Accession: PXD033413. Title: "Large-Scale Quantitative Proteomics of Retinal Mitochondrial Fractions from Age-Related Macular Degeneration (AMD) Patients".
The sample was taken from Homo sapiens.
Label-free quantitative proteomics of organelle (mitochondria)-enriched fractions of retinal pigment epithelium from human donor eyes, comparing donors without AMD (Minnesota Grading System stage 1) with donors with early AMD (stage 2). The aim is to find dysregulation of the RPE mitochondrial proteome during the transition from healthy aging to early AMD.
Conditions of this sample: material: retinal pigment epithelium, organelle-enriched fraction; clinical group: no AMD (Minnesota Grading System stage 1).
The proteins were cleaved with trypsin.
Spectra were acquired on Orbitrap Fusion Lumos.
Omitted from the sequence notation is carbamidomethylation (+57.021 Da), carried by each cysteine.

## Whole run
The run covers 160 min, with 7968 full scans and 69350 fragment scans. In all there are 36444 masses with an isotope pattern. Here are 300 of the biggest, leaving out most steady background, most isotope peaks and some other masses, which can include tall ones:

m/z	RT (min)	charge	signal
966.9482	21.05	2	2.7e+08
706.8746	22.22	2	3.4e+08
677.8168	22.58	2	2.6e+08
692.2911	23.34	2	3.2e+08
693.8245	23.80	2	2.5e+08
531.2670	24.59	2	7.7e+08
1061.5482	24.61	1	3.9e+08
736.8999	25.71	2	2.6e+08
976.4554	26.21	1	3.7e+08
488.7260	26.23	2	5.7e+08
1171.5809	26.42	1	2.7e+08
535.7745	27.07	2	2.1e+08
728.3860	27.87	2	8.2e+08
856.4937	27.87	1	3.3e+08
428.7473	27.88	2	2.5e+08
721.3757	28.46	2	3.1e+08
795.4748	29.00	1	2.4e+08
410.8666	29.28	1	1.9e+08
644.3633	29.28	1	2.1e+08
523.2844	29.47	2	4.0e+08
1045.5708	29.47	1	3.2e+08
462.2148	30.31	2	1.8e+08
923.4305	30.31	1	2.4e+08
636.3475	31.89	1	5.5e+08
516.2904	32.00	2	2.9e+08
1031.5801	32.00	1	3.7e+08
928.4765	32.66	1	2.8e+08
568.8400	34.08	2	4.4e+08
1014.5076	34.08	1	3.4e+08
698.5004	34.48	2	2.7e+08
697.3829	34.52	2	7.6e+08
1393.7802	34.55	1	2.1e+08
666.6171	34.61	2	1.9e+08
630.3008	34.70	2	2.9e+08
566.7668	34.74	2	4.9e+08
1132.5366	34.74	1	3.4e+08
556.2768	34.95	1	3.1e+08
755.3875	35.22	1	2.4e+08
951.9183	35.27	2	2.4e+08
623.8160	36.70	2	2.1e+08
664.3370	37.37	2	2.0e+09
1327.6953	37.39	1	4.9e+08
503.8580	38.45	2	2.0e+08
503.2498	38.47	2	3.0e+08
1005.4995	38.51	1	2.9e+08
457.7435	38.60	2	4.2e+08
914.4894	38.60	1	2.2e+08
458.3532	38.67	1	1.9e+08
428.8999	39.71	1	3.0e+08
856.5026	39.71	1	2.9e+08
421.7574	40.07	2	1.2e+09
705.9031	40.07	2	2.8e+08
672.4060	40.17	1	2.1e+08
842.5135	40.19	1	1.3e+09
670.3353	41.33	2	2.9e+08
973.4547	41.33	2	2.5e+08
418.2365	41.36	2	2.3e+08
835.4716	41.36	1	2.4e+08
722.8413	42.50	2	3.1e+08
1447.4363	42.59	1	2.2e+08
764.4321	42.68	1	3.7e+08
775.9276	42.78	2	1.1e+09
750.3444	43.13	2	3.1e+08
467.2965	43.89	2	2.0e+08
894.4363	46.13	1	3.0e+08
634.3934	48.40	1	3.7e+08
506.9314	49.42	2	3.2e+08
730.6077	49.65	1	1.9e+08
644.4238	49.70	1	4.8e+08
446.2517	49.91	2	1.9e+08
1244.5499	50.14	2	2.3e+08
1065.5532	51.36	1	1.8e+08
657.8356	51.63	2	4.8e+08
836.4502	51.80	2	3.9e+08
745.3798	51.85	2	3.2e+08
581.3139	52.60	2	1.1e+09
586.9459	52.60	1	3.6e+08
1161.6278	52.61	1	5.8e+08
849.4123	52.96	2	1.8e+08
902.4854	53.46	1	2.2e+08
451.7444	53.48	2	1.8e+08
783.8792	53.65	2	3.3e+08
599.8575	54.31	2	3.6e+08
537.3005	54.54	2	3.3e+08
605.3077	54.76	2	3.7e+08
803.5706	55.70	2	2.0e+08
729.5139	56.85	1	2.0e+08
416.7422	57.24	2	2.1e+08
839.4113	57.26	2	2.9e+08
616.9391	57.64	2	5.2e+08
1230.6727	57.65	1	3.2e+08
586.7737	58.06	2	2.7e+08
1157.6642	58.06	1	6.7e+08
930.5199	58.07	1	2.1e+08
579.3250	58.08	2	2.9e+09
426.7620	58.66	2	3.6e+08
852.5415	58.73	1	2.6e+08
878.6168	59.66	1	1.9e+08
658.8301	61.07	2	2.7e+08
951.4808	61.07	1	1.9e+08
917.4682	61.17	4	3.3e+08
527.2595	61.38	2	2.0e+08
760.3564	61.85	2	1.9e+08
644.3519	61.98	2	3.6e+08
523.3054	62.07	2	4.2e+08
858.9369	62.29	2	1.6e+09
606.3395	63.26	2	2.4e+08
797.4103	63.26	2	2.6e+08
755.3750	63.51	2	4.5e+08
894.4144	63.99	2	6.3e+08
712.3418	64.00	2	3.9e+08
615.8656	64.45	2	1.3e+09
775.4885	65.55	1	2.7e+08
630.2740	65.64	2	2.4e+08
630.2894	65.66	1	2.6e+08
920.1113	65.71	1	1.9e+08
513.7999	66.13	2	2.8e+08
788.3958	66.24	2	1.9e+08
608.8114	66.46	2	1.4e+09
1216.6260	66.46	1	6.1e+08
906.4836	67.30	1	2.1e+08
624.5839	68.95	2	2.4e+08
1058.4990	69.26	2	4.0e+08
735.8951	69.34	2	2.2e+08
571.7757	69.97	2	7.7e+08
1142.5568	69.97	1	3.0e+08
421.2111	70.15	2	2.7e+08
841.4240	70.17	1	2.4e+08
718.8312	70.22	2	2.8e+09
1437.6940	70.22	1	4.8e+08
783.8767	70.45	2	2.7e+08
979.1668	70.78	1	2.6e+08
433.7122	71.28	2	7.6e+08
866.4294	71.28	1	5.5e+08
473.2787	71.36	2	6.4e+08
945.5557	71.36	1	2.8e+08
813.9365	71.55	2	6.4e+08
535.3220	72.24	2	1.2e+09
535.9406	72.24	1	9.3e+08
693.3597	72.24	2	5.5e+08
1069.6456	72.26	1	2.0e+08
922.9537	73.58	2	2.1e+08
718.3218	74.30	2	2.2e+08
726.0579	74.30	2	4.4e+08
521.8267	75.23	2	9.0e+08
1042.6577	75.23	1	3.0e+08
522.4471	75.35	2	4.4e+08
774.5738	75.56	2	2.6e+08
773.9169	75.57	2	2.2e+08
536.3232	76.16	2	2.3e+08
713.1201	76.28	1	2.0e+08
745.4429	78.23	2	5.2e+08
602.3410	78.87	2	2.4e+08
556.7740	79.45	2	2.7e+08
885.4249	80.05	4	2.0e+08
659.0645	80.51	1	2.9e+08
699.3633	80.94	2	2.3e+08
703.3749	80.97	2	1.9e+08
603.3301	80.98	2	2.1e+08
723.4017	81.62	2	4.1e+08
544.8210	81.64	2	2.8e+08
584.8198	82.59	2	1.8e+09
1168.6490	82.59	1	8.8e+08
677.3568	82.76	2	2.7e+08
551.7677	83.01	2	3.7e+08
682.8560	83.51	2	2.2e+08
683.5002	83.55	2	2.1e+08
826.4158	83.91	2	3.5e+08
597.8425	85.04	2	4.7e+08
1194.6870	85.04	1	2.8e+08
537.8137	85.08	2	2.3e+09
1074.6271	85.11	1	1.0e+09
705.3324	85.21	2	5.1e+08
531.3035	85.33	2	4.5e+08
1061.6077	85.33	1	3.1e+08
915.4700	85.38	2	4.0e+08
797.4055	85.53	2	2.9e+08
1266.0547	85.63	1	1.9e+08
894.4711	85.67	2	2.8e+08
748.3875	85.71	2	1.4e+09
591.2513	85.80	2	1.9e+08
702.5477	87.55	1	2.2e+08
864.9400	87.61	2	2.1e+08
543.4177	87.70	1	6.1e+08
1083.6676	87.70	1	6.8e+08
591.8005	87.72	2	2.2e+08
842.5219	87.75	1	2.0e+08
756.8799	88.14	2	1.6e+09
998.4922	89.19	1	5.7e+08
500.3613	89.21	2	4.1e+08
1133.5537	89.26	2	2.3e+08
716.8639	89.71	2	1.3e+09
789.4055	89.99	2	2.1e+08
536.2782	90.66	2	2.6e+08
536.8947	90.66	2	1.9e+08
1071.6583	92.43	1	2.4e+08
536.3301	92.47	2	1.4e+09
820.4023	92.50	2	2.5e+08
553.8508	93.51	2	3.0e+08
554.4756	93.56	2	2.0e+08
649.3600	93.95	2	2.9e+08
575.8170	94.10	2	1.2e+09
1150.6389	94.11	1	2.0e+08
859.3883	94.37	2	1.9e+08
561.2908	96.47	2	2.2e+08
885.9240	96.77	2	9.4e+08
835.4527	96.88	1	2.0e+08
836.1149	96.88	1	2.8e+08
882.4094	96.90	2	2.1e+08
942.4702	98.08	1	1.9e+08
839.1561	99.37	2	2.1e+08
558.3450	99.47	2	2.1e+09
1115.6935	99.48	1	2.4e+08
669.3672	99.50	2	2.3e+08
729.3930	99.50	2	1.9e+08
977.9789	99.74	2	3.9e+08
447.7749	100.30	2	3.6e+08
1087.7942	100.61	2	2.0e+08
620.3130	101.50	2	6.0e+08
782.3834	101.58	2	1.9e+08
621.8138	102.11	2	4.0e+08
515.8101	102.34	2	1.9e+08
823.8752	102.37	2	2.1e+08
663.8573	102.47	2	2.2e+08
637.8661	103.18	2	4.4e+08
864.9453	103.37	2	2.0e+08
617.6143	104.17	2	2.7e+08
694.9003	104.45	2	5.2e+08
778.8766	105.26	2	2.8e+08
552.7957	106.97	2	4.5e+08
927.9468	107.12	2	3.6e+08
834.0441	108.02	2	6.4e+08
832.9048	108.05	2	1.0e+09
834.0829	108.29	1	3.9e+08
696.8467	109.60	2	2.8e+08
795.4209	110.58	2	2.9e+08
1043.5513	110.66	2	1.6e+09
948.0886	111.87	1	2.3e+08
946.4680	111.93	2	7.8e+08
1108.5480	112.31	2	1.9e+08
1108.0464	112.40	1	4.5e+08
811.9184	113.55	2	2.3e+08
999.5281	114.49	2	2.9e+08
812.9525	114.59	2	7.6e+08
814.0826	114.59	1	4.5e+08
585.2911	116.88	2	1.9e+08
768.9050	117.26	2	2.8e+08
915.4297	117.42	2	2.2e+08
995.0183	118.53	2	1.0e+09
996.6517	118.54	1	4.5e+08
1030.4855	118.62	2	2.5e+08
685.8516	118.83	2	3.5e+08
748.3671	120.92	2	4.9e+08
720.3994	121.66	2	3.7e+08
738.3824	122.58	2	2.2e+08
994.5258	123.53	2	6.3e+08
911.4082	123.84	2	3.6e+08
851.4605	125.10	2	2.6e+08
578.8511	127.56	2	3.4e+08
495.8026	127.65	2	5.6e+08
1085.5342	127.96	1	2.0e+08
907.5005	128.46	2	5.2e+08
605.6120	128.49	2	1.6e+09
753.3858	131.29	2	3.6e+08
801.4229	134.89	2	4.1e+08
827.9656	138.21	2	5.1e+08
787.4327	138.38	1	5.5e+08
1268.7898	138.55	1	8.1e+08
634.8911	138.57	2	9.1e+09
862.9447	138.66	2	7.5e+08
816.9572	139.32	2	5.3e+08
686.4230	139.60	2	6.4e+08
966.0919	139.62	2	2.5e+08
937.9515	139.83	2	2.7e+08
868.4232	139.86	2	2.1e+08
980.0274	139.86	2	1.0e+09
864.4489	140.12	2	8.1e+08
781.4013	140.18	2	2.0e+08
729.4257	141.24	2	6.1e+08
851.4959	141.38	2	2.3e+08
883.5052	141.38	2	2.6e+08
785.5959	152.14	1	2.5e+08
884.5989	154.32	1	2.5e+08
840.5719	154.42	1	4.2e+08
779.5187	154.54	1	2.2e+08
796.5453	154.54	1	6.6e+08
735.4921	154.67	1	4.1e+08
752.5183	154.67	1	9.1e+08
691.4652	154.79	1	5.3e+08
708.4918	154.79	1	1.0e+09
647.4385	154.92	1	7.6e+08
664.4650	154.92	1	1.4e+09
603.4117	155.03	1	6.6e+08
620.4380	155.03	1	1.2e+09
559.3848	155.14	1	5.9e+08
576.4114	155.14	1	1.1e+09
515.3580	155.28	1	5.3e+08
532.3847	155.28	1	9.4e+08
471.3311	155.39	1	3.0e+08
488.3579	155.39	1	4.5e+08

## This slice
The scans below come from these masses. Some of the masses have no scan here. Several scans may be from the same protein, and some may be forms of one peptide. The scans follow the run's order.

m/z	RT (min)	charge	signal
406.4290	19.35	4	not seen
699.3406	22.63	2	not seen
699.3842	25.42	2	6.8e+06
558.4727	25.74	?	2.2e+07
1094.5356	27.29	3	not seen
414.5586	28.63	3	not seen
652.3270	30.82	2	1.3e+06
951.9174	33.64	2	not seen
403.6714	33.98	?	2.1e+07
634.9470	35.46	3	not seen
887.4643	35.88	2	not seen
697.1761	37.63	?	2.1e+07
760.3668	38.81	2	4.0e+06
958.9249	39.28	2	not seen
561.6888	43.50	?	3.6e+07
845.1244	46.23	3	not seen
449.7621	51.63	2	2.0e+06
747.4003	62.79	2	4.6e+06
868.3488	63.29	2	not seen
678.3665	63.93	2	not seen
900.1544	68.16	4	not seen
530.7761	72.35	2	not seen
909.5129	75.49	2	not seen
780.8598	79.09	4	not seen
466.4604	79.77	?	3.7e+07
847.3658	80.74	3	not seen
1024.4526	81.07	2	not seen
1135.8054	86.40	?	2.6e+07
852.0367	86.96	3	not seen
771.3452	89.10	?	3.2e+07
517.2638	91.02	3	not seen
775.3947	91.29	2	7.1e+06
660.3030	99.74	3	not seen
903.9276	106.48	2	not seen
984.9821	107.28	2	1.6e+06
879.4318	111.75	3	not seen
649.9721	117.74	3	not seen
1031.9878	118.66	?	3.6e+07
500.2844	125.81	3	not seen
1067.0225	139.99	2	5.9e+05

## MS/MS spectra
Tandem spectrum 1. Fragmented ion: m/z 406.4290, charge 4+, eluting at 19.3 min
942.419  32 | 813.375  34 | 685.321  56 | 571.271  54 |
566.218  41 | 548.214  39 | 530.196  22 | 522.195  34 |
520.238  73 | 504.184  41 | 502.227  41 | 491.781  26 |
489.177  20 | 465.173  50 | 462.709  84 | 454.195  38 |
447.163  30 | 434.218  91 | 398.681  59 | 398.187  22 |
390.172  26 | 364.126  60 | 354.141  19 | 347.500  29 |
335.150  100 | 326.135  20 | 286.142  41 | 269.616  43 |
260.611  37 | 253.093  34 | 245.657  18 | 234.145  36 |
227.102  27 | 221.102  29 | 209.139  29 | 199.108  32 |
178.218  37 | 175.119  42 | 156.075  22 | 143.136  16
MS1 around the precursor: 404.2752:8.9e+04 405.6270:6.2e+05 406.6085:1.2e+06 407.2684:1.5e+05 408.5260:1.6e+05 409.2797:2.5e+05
Annotation: 175.119 = y1 +R; 335.150 = y2 +C; 434.218 = y3 +V; 571.271 = y4 +H; 286.142 = y4++; 685.321 = y5 +N; 813.375 = y6 +Q; 942.419 = y7 +E; 520.238 = y8++ +P; 398.681 = y6-NH3++; 462.709 = y7-H2O++; 364.126 = b3-H2O; 465.173 = b4-H2O; 566.218 = b5-H2O; 354.141 = a3; 199.108 = int. TP; 227.102 = int. PE; 253.093 = int. DH
First choice: EDHTTPEQNHVCR
Chance of being right: 99%

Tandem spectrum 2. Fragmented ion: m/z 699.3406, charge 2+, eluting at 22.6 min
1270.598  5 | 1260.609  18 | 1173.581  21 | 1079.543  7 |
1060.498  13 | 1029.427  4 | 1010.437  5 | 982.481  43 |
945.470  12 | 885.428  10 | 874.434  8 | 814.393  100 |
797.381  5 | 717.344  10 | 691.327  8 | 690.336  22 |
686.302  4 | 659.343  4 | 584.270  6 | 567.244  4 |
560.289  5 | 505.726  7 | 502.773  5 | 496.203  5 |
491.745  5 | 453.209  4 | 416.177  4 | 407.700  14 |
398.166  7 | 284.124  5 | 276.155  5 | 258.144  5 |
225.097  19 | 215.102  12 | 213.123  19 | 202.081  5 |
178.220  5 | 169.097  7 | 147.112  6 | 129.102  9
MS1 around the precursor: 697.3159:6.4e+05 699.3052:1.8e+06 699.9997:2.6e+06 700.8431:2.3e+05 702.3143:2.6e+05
Annotation: 659.343 = y7; 874.434 = y9 +SQ; 945.470 = y10 +A; 1060.498 = y11 +D; 1173.581 = y12 +L; 1260.609 = y13 +S; 225.097 = b2 +HS; 453.209 = b4 +LD; 690.336 = prec-H2O++
First choice: HSLDASQGTATGPR
Chance of being right: 90%

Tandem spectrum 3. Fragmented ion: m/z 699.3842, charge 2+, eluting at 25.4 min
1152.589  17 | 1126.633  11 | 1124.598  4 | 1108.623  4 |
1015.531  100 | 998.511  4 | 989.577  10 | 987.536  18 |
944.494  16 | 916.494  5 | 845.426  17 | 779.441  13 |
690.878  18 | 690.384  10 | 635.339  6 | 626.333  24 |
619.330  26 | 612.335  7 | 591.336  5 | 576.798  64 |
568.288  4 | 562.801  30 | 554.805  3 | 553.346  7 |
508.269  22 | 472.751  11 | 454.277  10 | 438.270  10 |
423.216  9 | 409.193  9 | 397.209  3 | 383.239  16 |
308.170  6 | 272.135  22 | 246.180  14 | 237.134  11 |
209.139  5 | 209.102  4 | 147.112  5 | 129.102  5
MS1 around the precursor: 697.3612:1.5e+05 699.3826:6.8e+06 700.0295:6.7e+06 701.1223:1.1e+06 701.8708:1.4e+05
Annotation: 147.112 = y1 +K; 246.180 = y2 +V; 383.239 = y3 +H; 454.277 = y4 +A; 553.346 = y5 +V; 779.441 = y7 +PE; 989.577 = y9 +PL; 1126.633 = y10 +H; 272.135 = b2 +RD; 409.193 = b3 +H; 619.330 = b5 +PL; 845.426 = b7 +PE; 423.216 = b7++; 944.494 = b8 +V; 472.751 = b8++; 1015.531 = b9 +A; 508.269 = b9++; 1152.589 = b10 +H; 576.798 = b10++; 626.333 = b11++ +V; 129.102 = y1-H2O; 1108.623 = y10-H2O; 612.335 = y11-H2O++; 998.511 = b9-NH3; 568.288 = b10-NH3++; 591.336 = a5; 916.494 = a8; 987.536 = a9; 1124.598 = a10; 690.384 = prec-H2O++; 690.878 = prec-NH3++; 209.102 = int. AH; 209.139 = int. HV-CO; 237.134 = int. HV; 308.170 = int. VAH; 397.209 = int. PEVA
First choice: RDHPLPEVAHVK
Chance of being right: 99%

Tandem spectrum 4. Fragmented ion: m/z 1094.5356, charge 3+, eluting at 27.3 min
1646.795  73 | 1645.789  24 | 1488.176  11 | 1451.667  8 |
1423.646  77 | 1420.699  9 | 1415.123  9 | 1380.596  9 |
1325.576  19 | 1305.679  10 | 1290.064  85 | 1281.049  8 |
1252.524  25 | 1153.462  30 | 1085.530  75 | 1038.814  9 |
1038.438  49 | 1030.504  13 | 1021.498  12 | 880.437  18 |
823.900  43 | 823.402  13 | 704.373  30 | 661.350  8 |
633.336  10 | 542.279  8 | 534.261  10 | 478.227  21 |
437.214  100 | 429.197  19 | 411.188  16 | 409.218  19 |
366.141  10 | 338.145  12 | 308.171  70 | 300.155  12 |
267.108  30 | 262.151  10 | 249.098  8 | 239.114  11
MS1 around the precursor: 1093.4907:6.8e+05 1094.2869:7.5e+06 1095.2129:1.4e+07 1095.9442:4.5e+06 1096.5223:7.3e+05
Annotation: none made
First choice: unassigned

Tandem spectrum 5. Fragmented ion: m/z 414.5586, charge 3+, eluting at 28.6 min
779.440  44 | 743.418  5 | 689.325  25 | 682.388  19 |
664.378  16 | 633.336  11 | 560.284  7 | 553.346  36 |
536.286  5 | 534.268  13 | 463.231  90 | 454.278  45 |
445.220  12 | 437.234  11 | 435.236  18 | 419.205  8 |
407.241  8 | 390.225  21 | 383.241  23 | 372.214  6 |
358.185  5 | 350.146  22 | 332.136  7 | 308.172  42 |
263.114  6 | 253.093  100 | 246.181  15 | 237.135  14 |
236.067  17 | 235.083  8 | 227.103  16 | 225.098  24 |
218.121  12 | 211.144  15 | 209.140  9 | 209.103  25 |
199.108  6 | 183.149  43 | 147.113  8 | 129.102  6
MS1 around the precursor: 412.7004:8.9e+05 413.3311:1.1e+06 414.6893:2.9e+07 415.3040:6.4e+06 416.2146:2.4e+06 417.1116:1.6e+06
Against scan 3, this peptide measures about 156.10 Da lighter. Shared peaks include scan 3's y1, y2, y3, y4, y5 and y7. Moved by the same mass: that scan's b3 to 253.093 (b2 here), b5 to 463.231 (b4 here), b7 to 689.325 (b6 here).
Annotation: 147.113 = y1 +K; 246.181 = y2 +V; 383.241 = y3 +H; 454.278 = y4 +A; 553.346 = y5 +V; 682.388 = y6 +E; 779.440 = y7 +P; 390.225 = y7++; 253.093 = b2 +DH; 350.146 = b3 +P; 463.231 = b4 +L; 560.284 = b5 +P; 689.325 = b6 +E; 129.102 = y1-H2O; 664.378 = y6-H2O; 235.083 = b2-H2O; 332.136 = b3-H2O; 445.220 = b4-H2O; 225.098 = a2; 435.236 = a4; 183.149 = int. PL-CO; 199.108 = int. PE-CO; 209.103 = int. AH; 209.140 = int. HV-CO; 211.144 = int. PL; 227.103 = int. PE; 237.135 = int. HV; 308.172 = int. VAH; 407.241 = int. VAHV; 534.268 = int. PEVAH; 633.336 = int. PEVAHV
First choice: DHPLPEVAHVK
Chance of being right: 99%

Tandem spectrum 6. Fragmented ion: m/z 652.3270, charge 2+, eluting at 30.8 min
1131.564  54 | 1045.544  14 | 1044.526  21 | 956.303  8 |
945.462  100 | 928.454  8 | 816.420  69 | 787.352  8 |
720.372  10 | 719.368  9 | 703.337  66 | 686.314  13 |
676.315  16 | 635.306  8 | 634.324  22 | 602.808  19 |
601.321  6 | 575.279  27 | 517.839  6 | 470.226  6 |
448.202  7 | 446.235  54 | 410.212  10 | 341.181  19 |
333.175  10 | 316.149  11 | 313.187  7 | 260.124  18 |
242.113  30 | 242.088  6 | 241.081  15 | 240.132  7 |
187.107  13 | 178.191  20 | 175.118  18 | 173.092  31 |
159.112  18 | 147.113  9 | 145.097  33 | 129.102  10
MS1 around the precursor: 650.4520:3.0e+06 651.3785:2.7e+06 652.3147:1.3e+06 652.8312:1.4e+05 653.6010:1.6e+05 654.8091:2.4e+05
Annotation: 175.118 = y1 +R; 446.235 = y4 +PSS; 575.279 = y5 +E; 703.337 = y6 +Q; 816.420 = y7 +I; 945.462 = y8 +E; 1044.526 = y9 +V; 1131.564 = y10 +S; 173.092 = b2 +TA; 260.124 = b3 +S; 601.321 = b6 +VEI; 686.314 = y6-NH3; 242.113 = b3-H2O; 341.181 = b4-H2O; 470.226 = b5-H2O; 145.097 = a2; 159.112 = int. SV-CO; 187.107 = int. SV; 316.149 = int. SVE
First choice: TASVEIQEPSSR
Chance of being right: 99%

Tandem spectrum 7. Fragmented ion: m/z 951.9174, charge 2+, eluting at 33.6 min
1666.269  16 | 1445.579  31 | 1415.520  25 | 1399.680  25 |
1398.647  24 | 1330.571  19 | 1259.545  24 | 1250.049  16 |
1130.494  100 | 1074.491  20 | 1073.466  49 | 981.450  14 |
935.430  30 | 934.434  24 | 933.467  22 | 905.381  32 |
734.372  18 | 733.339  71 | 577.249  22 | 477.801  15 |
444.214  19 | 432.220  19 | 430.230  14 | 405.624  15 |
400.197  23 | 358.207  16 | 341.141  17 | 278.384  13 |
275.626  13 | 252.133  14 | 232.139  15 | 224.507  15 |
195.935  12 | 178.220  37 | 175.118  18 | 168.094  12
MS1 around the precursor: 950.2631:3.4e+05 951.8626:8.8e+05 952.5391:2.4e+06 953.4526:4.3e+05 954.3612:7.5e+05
Annotation: 175.118 = y1 +R; 232.139 = y2 +G; 432.220 = y4 +AE; 733.339 = y7 +SVD; 905.381 = y9 +GD; 1073.466 = y11 +PA; 1130.494 = y12 +G; 1259.545 = y13 +E; 1330.571 = y14 +A; 1445.579 = y15 +D; 341.141 = b4-H2O
First choice: VGDSVDAEGPAGDSVDAEGR
Chance of being right: 90%

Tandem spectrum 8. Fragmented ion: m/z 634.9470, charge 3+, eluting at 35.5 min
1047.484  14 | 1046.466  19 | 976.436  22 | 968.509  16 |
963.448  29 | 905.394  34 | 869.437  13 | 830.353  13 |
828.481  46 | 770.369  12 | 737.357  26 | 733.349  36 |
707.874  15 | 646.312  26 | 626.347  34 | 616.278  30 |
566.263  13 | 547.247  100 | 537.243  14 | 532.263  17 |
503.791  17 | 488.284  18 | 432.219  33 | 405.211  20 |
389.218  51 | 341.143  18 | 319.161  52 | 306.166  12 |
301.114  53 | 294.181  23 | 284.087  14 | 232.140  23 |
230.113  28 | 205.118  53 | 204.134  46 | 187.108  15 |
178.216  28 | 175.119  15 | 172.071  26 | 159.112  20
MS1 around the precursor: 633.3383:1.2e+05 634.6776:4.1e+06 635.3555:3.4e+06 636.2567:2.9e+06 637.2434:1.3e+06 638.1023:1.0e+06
Same neutral mass as scan 7, in a different charge state, but 2 min later. Recurring here: that scan's y1, y2, y4, y7 and y9.
Annotation: 175.119 = y1 +R; 232.140 = y2 +G; 432.219 = y4 +AE; 547.247 = y5 +D; 646.312 = y6 +V; 733.349 = y7 +S; 905.394 = y9 +GD; 976.436 = y10 +A; 537.243 = y11++ +P; 830.353 = b9; 341.143 = b4-H2O
First choice: VGDSVDAEGPAGDSVDAEGR
Chance of being right: 90%
Another precursor seems to contribute: NGEVVHTPETSV, charge 2, m/z 634.81; its peaks: 172.071 = b2; 205.118 = y2; 301.114 = b3; 306.166 = y3; 532.263 = y5; 737.357 = b7; 770.369 = y7; 869.437 = y8; 963.448 = b9; 968.509 = y9

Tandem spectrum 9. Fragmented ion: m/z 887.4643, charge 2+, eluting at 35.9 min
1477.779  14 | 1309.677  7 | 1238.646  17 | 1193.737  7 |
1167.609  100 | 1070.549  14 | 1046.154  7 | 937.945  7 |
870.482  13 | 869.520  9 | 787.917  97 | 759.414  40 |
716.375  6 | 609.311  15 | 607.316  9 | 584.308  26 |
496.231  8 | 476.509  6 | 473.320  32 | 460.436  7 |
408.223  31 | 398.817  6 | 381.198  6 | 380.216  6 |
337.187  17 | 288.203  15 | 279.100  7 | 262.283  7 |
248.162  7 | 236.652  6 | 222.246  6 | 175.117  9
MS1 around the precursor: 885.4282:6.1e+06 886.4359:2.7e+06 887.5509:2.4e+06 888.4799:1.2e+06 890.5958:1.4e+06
Annotation: 175.117 = y1 +R; 716.375 = y8; 1070.549 = y12; 1167.609 = y13 +P; 584.308 = y13++; 1238.646 = y14 +A; 1309.677 = y15 +A; 1477.779 = y17 +PA; 787.917 = y18++ +P; 607.316 = b7; 337.187 = int. PPAA; 408.223 = int. PPAAA
First choice: AQPPAAAPPSAVGSSAAAPR
Chance of being right: 90%

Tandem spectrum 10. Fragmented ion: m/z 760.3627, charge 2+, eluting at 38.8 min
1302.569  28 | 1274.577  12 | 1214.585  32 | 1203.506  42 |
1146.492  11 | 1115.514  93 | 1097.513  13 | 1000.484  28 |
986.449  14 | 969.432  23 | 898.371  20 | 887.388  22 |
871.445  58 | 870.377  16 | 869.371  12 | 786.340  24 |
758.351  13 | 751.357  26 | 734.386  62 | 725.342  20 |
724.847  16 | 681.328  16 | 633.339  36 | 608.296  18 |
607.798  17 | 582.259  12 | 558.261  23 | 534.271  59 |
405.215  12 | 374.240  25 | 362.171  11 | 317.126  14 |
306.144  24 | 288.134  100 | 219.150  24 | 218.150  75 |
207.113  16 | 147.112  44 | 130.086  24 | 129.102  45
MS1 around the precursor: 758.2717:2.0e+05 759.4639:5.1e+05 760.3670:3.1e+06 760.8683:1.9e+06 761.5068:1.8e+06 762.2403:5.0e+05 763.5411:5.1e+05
Annotation: 147.112 = y1 +K; 218.150 = y2 +A; 374.240 = y4 +GV; 534.271 = y5 +C; 633.339 = y6 +V; 734.386 = y7 +T; 871.445 = y8 +H; 1000.484 = y9 +E; 1115.514 = y10 +D; 558.261 = y10++; 1214.585 = y11 +V; 607.798 = y11++; 681.328 = y12++ +F; 724.847 = y13++ +S; 306.144 = b3 +ASF; 405.215 = b4 +V; 786.340 = b7 +DEH; 887.388 = b8 +T; 986.449 = b9 +V; 1146.492 = b10 +C; 1203.506 = b11 +G; 1302.569 = b12 +V; 129.102 = y1-H2O; 130.086 = y1-NH3; 1097.513 = y10-H2O; 288.134 = b3-H2O; 869.371 = b8-H2O; 758.351 = a7; 1274.577 = a12; 751.357 = prec-H2O++; 317.126 = int. VCG; 362.171 = int. FVD; 608.296 = y11++ 13C; 725.342 = y13++ 13C
First choice: ASFVDEHTVCGVAK
Chance of being right: 99%

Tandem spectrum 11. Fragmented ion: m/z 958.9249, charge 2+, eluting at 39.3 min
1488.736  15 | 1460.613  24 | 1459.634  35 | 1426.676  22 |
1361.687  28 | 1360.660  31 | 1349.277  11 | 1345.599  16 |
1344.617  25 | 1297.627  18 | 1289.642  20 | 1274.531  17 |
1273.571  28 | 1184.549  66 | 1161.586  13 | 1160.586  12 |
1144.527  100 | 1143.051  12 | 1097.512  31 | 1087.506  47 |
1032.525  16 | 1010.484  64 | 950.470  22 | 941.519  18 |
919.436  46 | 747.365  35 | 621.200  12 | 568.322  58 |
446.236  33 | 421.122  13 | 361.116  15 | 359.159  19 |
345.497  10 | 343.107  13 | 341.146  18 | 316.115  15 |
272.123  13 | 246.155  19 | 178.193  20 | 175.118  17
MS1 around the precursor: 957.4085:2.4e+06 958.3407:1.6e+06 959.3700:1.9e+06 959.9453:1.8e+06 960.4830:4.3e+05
Relative to scan 7, the neutral mass is about 14.01 Da heavier. Shared peaks include that scan's y1. Moved by the same mass: scan 7's y4 to 446.236, y7 to 747.365, y11 to 1087.506, y12 to 1144.527, y13 to 1273.571.
Annotation: 175.118 = y1 +R; 446.236 = y4 +AE[Methyl]G; 747.365 = y7 +SVD; 1087.506 = y11; 1144.527 = y12 +G; 1273.571 = y13 +E; 1344.617 = y14 +A; 1459.634 = y15 +D; 272.123 = b3 +VGD; 359.159 = b4 +S; 341.146 = b4-H2O; 316.115 = int. DAE
First choice: VGDSVDAEGPAGDSVDAE[Methyl]GR
Chance of being right: 55%
Other candidates: VGDSVDAEGPAGDSVDAEGR[Methyl] (30%)

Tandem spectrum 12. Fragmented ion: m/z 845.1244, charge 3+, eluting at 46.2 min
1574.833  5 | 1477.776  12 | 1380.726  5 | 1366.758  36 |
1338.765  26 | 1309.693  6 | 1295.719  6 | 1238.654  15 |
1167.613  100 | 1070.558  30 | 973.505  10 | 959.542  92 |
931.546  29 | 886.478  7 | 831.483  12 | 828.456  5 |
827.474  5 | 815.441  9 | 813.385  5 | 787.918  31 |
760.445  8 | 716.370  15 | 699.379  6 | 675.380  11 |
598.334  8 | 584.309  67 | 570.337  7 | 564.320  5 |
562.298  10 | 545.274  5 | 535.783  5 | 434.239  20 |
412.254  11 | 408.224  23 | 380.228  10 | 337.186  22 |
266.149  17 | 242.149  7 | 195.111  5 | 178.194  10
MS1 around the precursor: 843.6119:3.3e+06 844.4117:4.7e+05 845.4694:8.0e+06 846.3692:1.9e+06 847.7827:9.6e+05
Compared with scan 9, the neutral mass is about 759.44 Da heavier. Recurring here: that scan's y8, y12, y13, y13++, y14, y15, y17 and y18++. Moved by the same mass: that scan's b7 to 1366.758 (b15 here).
Annotation: 716.370 = y8; 815.441 = y9 +V; 408.224 = y9++; 886.478 = y10 +A; 973.505 = y11 +S; 1070.558 = y12 +P; 535.783 = y12++; 1167.613 = y13 +P; 584.309 = y13++; 1238.654 = y14 +A; 1309.693 = y15 +A; 1380.726 = y16 +A; 1477.776 = y17 +P; 1574.833 = y18 +P; 787.918 = y18++; 564.320 = b6; 760.445 = b8 +PV; 831.483 = b9 +A; 959.542 = b10 +Q; 1295.719 = b14; 1366.758 = b15 +A; 931.546 = a10; 1338.765 = a15; 195.111 = int. PP; 266.149 = int. PAP; 337.186 = int. PPAA
First choice: AAPRPAPVAQPPAAAPPSAVGSSAAAPR
Chance of being right: 99%

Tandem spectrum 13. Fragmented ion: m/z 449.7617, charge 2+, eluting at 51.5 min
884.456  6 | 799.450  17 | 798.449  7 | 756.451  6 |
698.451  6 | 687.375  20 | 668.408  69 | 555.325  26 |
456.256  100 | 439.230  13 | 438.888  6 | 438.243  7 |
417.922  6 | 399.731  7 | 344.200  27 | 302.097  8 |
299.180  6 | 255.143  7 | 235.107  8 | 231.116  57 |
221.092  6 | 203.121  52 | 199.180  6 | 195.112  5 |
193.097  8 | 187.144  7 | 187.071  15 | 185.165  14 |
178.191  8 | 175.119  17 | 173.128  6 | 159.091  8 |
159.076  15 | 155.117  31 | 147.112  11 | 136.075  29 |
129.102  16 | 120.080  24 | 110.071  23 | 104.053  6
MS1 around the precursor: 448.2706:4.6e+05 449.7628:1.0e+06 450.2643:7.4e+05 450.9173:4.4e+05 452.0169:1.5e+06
Annotation: 175.119 = y1 +R; 456.256 = y4 +PSP; 555.325 = y5 +V; 668.408 = y6 +L; 799.450 = y7 +M; 231.116 = b2 +VM; 344.200 = b3 +L; 255.143 = y2-NH3; 438.243 = y4-H2O; 439.230 = y4-NH3; 203.121 = a2; 104.053 = imm. M
First choice: VMLVPSPR
Chance of being right: 99%

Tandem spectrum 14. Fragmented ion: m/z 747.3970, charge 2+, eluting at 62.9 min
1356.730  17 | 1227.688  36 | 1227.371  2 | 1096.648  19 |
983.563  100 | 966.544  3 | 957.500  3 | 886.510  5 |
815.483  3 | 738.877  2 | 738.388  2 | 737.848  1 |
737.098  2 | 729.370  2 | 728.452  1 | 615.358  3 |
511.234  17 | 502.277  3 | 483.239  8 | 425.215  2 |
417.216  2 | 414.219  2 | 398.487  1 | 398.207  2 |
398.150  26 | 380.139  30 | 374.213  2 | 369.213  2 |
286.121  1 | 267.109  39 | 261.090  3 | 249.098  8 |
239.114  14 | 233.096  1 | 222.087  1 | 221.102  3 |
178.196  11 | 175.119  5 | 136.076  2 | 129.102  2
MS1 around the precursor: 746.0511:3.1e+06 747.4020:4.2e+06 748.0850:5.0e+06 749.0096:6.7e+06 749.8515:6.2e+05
Annotation: 175.119 = y1 +R; 374.213 = y3 +AQ; 502.277 = y4 +Q; 615.358 = y5 +I; 886.510 = y8 +ASL; 983.563 = y9 +P; 1096.648 = y10 +L; 1227.688 = y11 +M; 1356.730 = y12 +E; 267.109 = b2 +HE; 398.150 = b3 +M; 511.234 = b4 +L; 966.544 = y9-NH3; 249.098 = b2-H2O; 380.139 = b3-H2O; 239.114 = a2; 483.239 = a4; 738.388 = prec-H2O++; 233.096 = int. EM-CO; 261.090 = int. EM; 369.213 = int. LPAS
First choice: HEMLPASLIQAQR
Chance of being right: 99%

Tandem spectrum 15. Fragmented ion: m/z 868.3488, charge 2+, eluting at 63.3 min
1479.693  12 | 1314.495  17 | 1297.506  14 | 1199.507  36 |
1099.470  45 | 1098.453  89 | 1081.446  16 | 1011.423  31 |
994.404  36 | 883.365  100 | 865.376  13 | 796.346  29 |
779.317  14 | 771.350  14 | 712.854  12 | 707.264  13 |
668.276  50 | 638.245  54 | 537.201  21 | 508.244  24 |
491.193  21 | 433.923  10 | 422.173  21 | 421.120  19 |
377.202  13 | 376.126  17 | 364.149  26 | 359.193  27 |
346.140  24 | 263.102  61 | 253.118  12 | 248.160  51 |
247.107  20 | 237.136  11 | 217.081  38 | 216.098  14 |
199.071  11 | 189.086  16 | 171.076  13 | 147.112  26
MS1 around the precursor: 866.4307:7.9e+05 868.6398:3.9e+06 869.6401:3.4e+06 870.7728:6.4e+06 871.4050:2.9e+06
Annotation: 147.112 = y1 +K; 248.160 = y2 +T; 377.202 = y3 +E; 508.244 = y4 +M; 668.276 = y5 +C; 796.346 = y6 +Q; 883.365 = y7 +S; 1011.423 = y8 +Q; 1098.453 = y9 +S; 1199.507 = y10 +T; 422.173 = b3 +[Gln->pyro-Glu]-QYF; 537.201 = b4 +D; 638.245 = b5 +T; 359.193 = y3-H2O; 779.317 = y6-NH3; 994.404 = y8-NH3; 1081.446 = y9-NH3; 1297.506 = y11-NH3; 707.264 = b6-H2O; 247.107 = a2; 171.076 = int. TS-H2O; 189.086 = int. TS; 199.071 = int. DT-H2O; 216.098 = int. SQ; 217.081 = int. DT; 263.102 = int. FD; 346.140 = int. FDT-H2O; 364.149 = int. FDT; 376.126 = int. SQC; 421.120 = int. CME
First choice: [Gln->pyro-Glu]-QYFDTSQSQCMETK
Chance of being right: 99%

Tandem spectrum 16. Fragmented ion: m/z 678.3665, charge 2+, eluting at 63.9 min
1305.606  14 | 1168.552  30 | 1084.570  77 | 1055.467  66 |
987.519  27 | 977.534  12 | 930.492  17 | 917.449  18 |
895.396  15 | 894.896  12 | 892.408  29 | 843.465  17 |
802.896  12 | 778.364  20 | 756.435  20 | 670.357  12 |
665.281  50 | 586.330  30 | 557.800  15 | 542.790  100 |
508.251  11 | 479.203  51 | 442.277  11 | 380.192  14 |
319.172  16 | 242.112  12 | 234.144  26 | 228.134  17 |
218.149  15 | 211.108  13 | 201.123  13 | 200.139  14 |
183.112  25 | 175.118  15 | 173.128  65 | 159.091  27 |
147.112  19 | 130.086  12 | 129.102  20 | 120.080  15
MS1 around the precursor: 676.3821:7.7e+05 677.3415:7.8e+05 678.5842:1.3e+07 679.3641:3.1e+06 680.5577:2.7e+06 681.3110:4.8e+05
Annotation: 175.118 = y1 +R; 442.277 = y4 +PLG; 586.330 = y6 +GS; 756.435 = y8 +GL; 843.465 = y9 +S; 930.492 = y10 +S; 987.519 = y11 +G; 1084.570 = y12 +P; 542.790 = y12++; 242.112 = int. PGS
First choice: TGIPGSSGLGSPLGR
Chance of being right: 99%
Another precursor seems to contribute: LNQENEHIYNLWCSGR, charge 3, m/z 678.31; its peaks: 228.134 = b2; 319.172 = y3; 479.203 = y4; 665.281 = y5; 778.364 = y6; 892.408 = y7; 1055.467 = y8; 1168.552 = y9; 1305.606 = y10

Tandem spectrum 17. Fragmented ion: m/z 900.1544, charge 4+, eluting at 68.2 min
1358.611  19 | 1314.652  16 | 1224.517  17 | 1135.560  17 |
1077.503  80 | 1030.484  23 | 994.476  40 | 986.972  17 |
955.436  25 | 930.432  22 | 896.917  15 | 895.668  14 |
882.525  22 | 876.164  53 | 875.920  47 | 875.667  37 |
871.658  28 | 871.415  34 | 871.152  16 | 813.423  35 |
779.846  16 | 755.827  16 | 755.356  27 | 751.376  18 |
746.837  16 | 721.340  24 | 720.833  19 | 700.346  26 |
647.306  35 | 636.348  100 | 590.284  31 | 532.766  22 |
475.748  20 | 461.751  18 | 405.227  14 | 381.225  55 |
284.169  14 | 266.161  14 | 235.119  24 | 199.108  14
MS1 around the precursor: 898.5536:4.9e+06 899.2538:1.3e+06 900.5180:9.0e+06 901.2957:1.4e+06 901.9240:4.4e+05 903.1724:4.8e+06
Annotation: none made
First choice: no confident match

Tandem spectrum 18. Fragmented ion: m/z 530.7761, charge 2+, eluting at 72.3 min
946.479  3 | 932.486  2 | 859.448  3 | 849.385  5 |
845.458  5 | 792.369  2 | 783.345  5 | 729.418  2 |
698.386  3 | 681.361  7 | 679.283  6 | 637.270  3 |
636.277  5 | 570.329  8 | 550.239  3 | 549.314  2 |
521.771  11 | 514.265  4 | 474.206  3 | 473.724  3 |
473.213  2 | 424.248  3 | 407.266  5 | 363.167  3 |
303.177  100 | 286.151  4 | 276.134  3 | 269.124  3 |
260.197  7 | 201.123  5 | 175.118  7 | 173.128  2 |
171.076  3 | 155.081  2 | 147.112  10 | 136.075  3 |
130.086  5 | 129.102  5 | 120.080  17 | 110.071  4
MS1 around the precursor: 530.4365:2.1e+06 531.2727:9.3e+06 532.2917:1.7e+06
Annotation: 147.112 = y1 +K; 260.197 = y2 +L; 407.266 = y3 +F; 570.329 = y4 +Y; 698.386 = y5 +Q; 845.458 = y6 +F; 932.486 = y7 +S; 363.167 = b3 +QSF; 129.102 = y1-H2O; 130.086 = y1-NH3; 681.361 = y5-NH3; 473.213 = b4-H2O; 636.277 = b5-H2O; 783.345 = b6-H2O; 521.771 = prec-H2O++; 120.080 = imm. F; 136.075 = imm. Y
First choice: QSFQYFLK
Chance of being right: 99%

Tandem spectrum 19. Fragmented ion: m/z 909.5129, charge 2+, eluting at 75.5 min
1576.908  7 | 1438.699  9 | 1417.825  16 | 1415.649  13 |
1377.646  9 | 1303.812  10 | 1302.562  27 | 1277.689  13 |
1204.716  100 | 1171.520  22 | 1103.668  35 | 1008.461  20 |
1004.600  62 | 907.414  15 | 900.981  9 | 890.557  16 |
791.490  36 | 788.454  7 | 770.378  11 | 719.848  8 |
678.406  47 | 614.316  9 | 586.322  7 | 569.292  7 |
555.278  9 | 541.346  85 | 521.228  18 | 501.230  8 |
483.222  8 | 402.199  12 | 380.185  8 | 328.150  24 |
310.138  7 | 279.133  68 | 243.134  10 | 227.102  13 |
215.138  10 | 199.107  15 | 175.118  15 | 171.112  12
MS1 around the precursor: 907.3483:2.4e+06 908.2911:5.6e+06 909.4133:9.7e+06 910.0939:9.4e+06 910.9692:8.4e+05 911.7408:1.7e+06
Annotation: 175.118 = y1 +R; 541.346 = y5; 678.406 = y6 +H; 791.490 = y7 +L; 890.557 = y8 +V; 1004.600 = y9 +N; 1103.668 = y10 +V; 1204.716 = y11 +T; 1417.825 = y13 +NV; 788.454 = y15++ +GT; 243.134 = b2 +LE; 614.316 = b6; 1277.689 = b12; 215.138 = a2; 586.322 = a6; 171.112 = int. GI
First choice: LEGTNVTVNVLHPGIVR
Chance of being right: 99%

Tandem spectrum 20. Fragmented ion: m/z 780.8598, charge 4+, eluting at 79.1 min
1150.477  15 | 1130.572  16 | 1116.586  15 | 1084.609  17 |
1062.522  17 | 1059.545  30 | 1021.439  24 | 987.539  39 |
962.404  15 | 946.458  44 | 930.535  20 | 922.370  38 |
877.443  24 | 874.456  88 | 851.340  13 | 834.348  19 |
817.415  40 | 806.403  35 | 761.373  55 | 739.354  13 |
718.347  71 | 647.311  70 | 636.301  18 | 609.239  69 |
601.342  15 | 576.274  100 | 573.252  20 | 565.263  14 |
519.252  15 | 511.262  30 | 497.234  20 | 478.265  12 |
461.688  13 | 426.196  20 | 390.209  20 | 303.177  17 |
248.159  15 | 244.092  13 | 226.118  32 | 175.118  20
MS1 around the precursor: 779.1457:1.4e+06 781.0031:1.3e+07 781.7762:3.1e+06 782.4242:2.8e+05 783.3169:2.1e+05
Annotation: 175.118 = y1 +R; 303.177 = y3 +AG; 390.209 = y4 +S; 519.252 = y5 +E; 576.274 = y6 +G; 647.311 = y7 +A; 718.347 = y8 +A; 817.415 = y9 +V; 946.458 = y10 +E; 1059.545 = y11 +I; 1130.572 = y12 +A; 609.239 = b5; 834.348 = b7 +PQ; 962.404 = b8 +Q; 511.262 = b5-H3PO4; 226.118 = int. PQ; 426.196 = int. PQAE; 497.234 = int. PQAEA
First choice: RVS[Phospho]GEPQQSGDGSLSPQAEAIEVAAGESAGR
Chance of being right: 85%

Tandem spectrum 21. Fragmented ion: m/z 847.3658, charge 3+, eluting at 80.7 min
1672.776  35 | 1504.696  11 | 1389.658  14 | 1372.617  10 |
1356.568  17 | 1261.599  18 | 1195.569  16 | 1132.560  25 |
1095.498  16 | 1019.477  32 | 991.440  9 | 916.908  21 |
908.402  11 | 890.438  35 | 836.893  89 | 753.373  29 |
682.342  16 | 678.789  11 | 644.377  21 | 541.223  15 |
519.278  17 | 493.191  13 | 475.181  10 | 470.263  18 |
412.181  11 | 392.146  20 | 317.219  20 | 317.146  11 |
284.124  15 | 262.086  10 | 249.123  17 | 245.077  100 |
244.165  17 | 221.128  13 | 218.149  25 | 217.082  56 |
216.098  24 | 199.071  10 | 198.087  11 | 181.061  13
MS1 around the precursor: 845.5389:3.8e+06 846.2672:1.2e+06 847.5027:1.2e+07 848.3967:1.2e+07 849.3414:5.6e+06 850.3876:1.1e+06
Annotation: 218.149 = y2 +AK; 317.219 = y3 +V; 519.278 = y5 +SD; 682.342 = y6 +Y; 753.373 = y7 +A; 890.438 = y8 +H; 1019.477 = y9 +E; 1132.560 = y10 +I; 1261.599 = y11 +E; 1389.658 = y12 +Q; 1504.696 = y13 +D; 1672.776 = y15 +PA; 836.893 = y15++; 916.908 = y16++ +C; 245.077 = b2 +DE; 392.146 = b3 +F; 493.191 = b4 +T; 1372.617 = y12-NH3; 908.402 = y16-NH3++; 475.181 = b4-H2O; 217.082 = a2; 198.087 = int. TN-H2O; 216.098 = int. TN; 221.128 = int. FT-CO; 249.123 = int. FT; 262.086 = int. TC; 284.124 = int. PAD; 317.146 = int. TNT; 412.181 = int. PADQ; 541.223 = int. PADQE
First choice: DEFTNTCPADQEIEHAYSDVAK
Chance of being right: 99%

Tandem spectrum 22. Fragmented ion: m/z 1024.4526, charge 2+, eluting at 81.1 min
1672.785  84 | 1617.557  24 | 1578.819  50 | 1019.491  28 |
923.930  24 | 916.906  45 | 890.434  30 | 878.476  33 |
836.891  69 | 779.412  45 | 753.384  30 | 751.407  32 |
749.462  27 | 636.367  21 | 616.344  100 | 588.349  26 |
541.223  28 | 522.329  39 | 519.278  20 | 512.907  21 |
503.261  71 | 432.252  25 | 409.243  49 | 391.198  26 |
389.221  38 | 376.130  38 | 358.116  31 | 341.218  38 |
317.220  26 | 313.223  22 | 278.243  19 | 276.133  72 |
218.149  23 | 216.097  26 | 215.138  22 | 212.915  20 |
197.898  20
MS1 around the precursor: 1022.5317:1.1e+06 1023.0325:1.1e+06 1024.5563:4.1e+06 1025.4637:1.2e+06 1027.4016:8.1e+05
Relative to scan 21, the neutral mass is about 492.18 Da lighter. The peaks in common include that scan's y3, y5, y7, y8, y9, y15, y15++ and y16++.
Annotation: 218.149 = y2 +AK; 317.220 = y3 +V; 432.252 = y4 +D; 519.278 = y5 +S; 753.384 = y7 +AY; 890.434 = y8 +H; 1019.491 = y9 +E; 1672.785 = y15; 836.891 = y15++; 916.906 = y16++ +C; 216.097 = b2 +NT; 376.130 = b3 +C; 358.116 = b3-H2O; 541.223 = int. PADQE
First choice: NTCPADQEIEHAYSDVAK
Chance of being right: 99%

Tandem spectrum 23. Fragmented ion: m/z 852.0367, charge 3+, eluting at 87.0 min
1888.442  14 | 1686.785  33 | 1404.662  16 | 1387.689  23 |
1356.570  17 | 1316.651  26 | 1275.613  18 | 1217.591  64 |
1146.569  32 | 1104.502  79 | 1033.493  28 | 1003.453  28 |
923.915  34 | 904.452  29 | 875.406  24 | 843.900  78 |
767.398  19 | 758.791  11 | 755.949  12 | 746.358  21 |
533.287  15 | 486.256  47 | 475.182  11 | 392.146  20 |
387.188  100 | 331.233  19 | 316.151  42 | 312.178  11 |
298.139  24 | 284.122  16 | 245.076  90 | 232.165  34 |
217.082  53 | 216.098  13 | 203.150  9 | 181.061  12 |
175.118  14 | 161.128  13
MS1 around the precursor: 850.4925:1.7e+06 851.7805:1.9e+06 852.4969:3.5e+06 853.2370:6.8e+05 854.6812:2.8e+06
Annotation: none made
First choice: unknown

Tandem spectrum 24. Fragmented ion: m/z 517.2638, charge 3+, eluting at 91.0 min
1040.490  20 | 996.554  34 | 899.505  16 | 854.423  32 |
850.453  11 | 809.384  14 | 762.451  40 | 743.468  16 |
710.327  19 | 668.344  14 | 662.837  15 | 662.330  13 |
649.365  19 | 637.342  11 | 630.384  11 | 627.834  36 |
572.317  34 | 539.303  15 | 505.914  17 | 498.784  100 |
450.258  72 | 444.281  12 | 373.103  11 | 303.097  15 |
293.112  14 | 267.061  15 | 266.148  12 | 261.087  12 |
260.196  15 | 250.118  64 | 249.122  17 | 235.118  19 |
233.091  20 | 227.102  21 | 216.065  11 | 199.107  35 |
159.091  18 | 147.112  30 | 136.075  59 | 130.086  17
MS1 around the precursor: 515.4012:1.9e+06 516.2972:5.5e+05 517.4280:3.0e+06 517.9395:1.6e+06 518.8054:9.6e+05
Annotation: 147.112 = y1 +K; 260.196 = y2 +I; 649.365 = y5 +QNF; 762.451 = y6 +L; 899.505 = y7 +H; 450.258 = y7++; 996.554 = y8 +P; 498.784 = y8++; 572.317 = y9++ +F; 130.086 = y1-NH3; 627.834 = y10-H2O++; 261.087 = b2-NH3; 250.118 = a2; 235.118 = int. PH; 293.112 = int. YE; 136.075 = imm. Y
First choice: NYEFPHLQNFIK
Chance of being right: 99%
Another precursor seems to contribute: HEVTGWVLVSPLSK, charge 3, m/z 517.95; its peaks: 444.281 = y4; 630.384 = y6; 710.327 = b6; 743.468 = y7

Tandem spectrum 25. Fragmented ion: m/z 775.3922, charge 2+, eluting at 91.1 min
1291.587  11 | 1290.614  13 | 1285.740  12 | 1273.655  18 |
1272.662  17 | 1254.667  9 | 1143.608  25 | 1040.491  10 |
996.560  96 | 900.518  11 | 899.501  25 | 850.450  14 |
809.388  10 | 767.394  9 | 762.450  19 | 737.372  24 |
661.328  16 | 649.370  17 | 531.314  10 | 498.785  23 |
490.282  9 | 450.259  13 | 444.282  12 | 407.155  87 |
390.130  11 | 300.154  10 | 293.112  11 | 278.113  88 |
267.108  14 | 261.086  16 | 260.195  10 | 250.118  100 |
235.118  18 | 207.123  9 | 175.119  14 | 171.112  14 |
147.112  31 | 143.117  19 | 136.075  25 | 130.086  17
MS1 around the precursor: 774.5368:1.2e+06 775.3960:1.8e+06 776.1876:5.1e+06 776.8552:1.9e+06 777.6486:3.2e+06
The same neutral mass as scan 24, in a different charge state and at about the same time. Shared peaks include scan 24's y1, y2, y5, y6, y7, y7++, y8 and y8++.
Annotation: 147.112 = y1 +K; 260.195 = y2 +I; 649.370 = y5 +QNF; 762.450 = y6 +L; 899.501 = y7 +H; 450.259 = y7++; 996.560 = y8 +P; 498.785 = y8++; 1272.662 = y10 +EF; 278.113 = b2 +NY; 407.155 = b3 +E; 130.086 = y1-NH3; 1254.667 = y10-H2O; 261.086 = b2-NH3; 390.130 = b3-NH3; 250.118 = a2; 207.123 = int. PH-CO; 235.118 = int. PH; 293.112 = int. YE; 737.372 = int. PHLQNF; 136.075 = imm. Y; 1273.655 = y10 13C
First choice: NYEFPHLQNFIK
Chance of being right: 99%

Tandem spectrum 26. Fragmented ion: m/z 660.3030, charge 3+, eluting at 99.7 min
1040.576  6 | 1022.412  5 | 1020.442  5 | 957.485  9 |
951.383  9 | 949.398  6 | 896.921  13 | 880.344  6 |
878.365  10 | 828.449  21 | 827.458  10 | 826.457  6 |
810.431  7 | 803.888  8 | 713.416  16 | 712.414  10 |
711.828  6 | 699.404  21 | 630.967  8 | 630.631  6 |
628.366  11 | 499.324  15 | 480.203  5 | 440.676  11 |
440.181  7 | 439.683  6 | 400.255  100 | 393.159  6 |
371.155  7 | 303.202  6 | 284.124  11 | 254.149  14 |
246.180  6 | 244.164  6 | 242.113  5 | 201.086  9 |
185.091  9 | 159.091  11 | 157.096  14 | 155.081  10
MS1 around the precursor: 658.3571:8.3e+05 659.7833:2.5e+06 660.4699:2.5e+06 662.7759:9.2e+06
Annotation: 246.180 = y2 +VK; 303.202 = y3 +G; 400.255 = y4 +P; 499.324 = y5 +V; 628.366 = y6 +E; 699.404 = y7 +A; 828.449 = y8 +E; 957.485 = y9 +E; 185.091 = b2 +SP; 242.113 = b3 +G; 371.155 = b4 +E; 880.344 = b8; 951.383 = b9 +A; 1022.412 = b10 +A; 810.431 = y8-H2O; 157.096 = a2; 155.081 = int. PG; 201.086 = int. AE; 254.149 = int. VPG; 284.124 = int. PGE; 159.091 = imm. W
First choice: SPGELAWDAAEEAEVPGVK, carrying an aluminium ion in place of three protons (+23.958 Da) at an undetermined site
Chance of being right: 90%

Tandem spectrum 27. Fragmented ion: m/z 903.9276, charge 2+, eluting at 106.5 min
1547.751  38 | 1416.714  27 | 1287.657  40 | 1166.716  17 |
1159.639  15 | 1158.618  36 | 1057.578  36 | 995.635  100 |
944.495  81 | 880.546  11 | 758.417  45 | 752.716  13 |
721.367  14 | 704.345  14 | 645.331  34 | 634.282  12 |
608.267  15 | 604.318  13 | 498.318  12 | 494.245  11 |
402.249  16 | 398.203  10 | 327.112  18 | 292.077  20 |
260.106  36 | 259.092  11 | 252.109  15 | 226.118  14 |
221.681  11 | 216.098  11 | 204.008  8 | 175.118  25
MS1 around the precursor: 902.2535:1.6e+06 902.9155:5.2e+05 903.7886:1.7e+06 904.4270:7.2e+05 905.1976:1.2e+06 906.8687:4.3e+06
Annotation: 175.118 = y1 +R; 402.249 = y3 +NI; 645.331 = y5 +QD; 758.417 = y6 +L; 944.495 = y7 +W; 1057.578 = y8 +L; 1158.618 = y9 +T; 1287.657 = y10 +E; 1416.714 = y11 +E; 1547.751 = y12 +M; 260.106 = b2 +VC; 259.092 = int. EE; 292.077 = int. CM
First choice: VCMEETLWLQDNIR
Chance of being right: 99%

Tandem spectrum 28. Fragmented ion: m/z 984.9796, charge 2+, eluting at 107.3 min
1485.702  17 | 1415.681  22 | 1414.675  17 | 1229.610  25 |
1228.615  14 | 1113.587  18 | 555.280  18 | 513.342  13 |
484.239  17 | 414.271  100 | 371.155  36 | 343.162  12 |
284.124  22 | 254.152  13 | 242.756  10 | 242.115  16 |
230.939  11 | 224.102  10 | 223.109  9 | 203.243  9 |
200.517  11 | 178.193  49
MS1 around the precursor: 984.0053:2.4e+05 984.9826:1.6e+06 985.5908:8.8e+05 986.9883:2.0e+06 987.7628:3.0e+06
Annotation: none made
First choice: unknown

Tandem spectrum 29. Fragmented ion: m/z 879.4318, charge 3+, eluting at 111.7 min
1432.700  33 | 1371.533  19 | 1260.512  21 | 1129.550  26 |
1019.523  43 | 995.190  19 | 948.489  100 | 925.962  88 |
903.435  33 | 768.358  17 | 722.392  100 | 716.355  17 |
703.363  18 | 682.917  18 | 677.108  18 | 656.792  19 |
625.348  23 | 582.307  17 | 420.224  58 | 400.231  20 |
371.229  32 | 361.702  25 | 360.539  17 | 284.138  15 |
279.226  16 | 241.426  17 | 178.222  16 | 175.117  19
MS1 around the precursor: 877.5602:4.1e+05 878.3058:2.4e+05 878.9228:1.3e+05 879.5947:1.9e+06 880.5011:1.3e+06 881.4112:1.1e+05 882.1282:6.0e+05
Annotation: 175.117 = y1 +R; 400.231 = y3 +PQ; 625.348 = y5 +PQ; 722.392 = y6 +P; 361.702 = y6++; 948.489 = y8 +PE; 1019.523 = y9 +A; 716.355 = y12++ +PWE; 925.962 = y17++; 768.358 = b8-H2O; 284.138 = int. PW; 420.224 = int. PPQP
First choice: GLTWDAAAPPGPAPWEAPEPPQPQR
Chance of being right: 90%

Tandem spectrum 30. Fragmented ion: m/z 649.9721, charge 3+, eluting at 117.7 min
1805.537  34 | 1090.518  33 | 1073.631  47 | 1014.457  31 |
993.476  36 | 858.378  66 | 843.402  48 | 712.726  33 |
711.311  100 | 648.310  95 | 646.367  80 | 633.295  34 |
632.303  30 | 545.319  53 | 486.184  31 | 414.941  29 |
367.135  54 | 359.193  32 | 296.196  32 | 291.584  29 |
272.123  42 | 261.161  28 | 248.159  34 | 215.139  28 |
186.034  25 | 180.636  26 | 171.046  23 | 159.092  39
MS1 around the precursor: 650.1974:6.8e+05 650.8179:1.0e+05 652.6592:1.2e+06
Annotation: 545.319 = y4; 646.367 = y5 +T; 993.476 = y8 +SEM; 711.311 = b5; 858.378 = b6 +F; 159.092 = imm. W
First choice: YRDFEFPSEMTGIWR[Methyl]
Chance of being right: 35%

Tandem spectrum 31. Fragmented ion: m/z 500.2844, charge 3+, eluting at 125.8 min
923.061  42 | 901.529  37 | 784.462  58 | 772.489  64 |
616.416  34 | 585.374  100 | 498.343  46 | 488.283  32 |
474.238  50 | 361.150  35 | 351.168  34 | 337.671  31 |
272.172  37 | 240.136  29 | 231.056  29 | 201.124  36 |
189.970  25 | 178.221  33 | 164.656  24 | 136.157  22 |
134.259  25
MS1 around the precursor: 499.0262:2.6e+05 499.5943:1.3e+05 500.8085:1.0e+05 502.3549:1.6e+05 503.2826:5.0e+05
Annotation: 272.172 = y2 +PR; 498.343 = y4 +LL; 585.374 = y5 +S; 784.462 = y7 +AQ; 361.150 = b3 +CSL; 474.238 = b4 +L
First choice: CSLLLQAQSLLPR
Chance of being right: 99%

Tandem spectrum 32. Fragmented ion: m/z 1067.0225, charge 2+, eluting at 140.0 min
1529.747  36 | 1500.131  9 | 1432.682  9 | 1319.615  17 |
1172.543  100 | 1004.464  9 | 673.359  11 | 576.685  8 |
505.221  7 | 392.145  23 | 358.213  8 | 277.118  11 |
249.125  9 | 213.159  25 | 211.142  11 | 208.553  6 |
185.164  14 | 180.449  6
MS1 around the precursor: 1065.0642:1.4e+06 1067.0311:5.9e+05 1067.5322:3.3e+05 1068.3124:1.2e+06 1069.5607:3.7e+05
Annotation: 673.359 = y5; 1004.464 = y8 +TDD; 1172.543 = y10 +PA; 1319.615 = y11 +F; 1432.682 = y12 +L; 1529.747 = y13 +P; 213.159 = b2 +VL; 185.164 = a2; 211.142 = int. PL; 277.118 = int. FE; 358.213 = int. PLF; 392.145 = int. FED
First choice: VLFEDPLFPATDDSLYYK
Chance of being right: 90%

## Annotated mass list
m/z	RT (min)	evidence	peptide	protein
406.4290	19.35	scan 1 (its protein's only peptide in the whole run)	EDHTTPEQNHVCR	SLC16A12 (rests on one peptide)
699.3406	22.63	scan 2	HSLDASQGTATGPR	PDHX
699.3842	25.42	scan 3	RDHPLPEVAHVK	COX4I1
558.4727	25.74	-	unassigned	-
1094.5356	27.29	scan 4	unassigned	-
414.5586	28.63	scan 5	DHPLPEVAHVK	COX4I1
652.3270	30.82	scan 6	TASVEIQEPSSR	ITGA6
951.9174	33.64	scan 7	VGDSVDAEGPAGDSVDAEGR	CLIC6
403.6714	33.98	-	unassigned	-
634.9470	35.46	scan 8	VGDSVDAEGPAGDSVDAEGR	CLIC6
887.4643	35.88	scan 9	AQPPAAAPPSAVGSSAAAPR	CHCHD2 (or a close relative)
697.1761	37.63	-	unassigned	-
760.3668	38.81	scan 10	ASFVDEHTVCGVAK	TXNRD2
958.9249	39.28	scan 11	VGDSVDAEGPAGDSVDAE[Methyl]GR (site uncertain)	CLIC6
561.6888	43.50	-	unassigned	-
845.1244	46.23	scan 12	AAPRPAPVAQPPAAAPPSAVGSSAAAPR	CHCHD2 (or a close relative)
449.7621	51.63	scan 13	VMLVPSPR	BLTP1
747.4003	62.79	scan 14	HEMLPASLIQAQR	PGD
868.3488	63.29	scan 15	[Gln->pyro-Glu]-QYFDTSQSQCMETK	SLC39A12
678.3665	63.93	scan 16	TGIPGSSGLGSPLGR	BLTP1
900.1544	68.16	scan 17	unassigned	-
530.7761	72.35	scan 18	QSFQYFLK	RGS9
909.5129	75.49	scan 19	LEGTNVTVNVLHPGIVR	RDH14
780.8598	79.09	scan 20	RVS[Phospho]GEPQQSGDGSLSPQAEAIEVAAGESAGR	CLIC6
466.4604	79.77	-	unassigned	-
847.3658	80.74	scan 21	DEFTNTCPADQEIEHAYSDVAK	CLIC6
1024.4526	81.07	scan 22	NTCPADQEIEHAYSDVAK	CLIC6
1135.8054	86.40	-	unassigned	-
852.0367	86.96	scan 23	unassigned	-
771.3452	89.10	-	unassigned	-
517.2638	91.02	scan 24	NYEFPHLQNFIK	ENPP4
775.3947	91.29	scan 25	NYEFPHLQNFIK	ENPP4
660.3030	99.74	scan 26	SPGELAWDAAEEAEVPGVK and an aluminium ion in place of three protons (+23.958 Da), position not fixed by the fragments	CLIC6
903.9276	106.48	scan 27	VCMEETLWLQDNIR	ITGA6
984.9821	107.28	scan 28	unassigned	-
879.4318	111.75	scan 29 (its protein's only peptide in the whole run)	GLTWDAAAPPGPAPWEAPEPPQPQR	MARVELD3 (rests on one peptide)
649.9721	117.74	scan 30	YRDFEFPSEMTGIWR[Methyl] (only a guess)	CLIC6, if the peptide is right
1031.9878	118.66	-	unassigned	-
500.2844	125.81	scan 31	CSLLLQAQSLLPR	STRA6
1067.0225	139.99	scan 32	VLFEDPLFPATDDSLYYK	CAPN5

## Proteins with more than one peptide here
- Scans 3 and 5: 2 peptides of Cytochrome c oxidase subunit 4 isoform 1, mitochondrial (COX4I1, P13073). These scans cover residues 42-53 of its 169 residues.
- Scans 6 and 27: 2 peptides of Integrin alpha-6 (ITGA6, P23229). These scans cover residues 600-613 and 622-633 of its 1130 residues.
- Scans 7, 8, 11, 20, 21, 22 and 26: 5 peptides of Chloride intracellular channel protein 6 (CLIC6, Q96NY7). These scans cover residues 226-245, 291-340 and 680-701 of its 704 residues. Scan 30 may belong here too.
- Scans 9 and 12: 2 peptides of Coiled-coil-helix-coiled-coil-helix domain-containing protein 2 (CHCHD2, Q9Y6H1). These scans cover residues 24-51 of its 151 residues. Each could also come from a close relative.
- Scans 13 and 16: 2 peptides of Bridge-like lipid transfer protein family member 1 (BLTP1, Q2LD37). These scans cover residues 259-266 and 4114-4128 of its 5005 residues.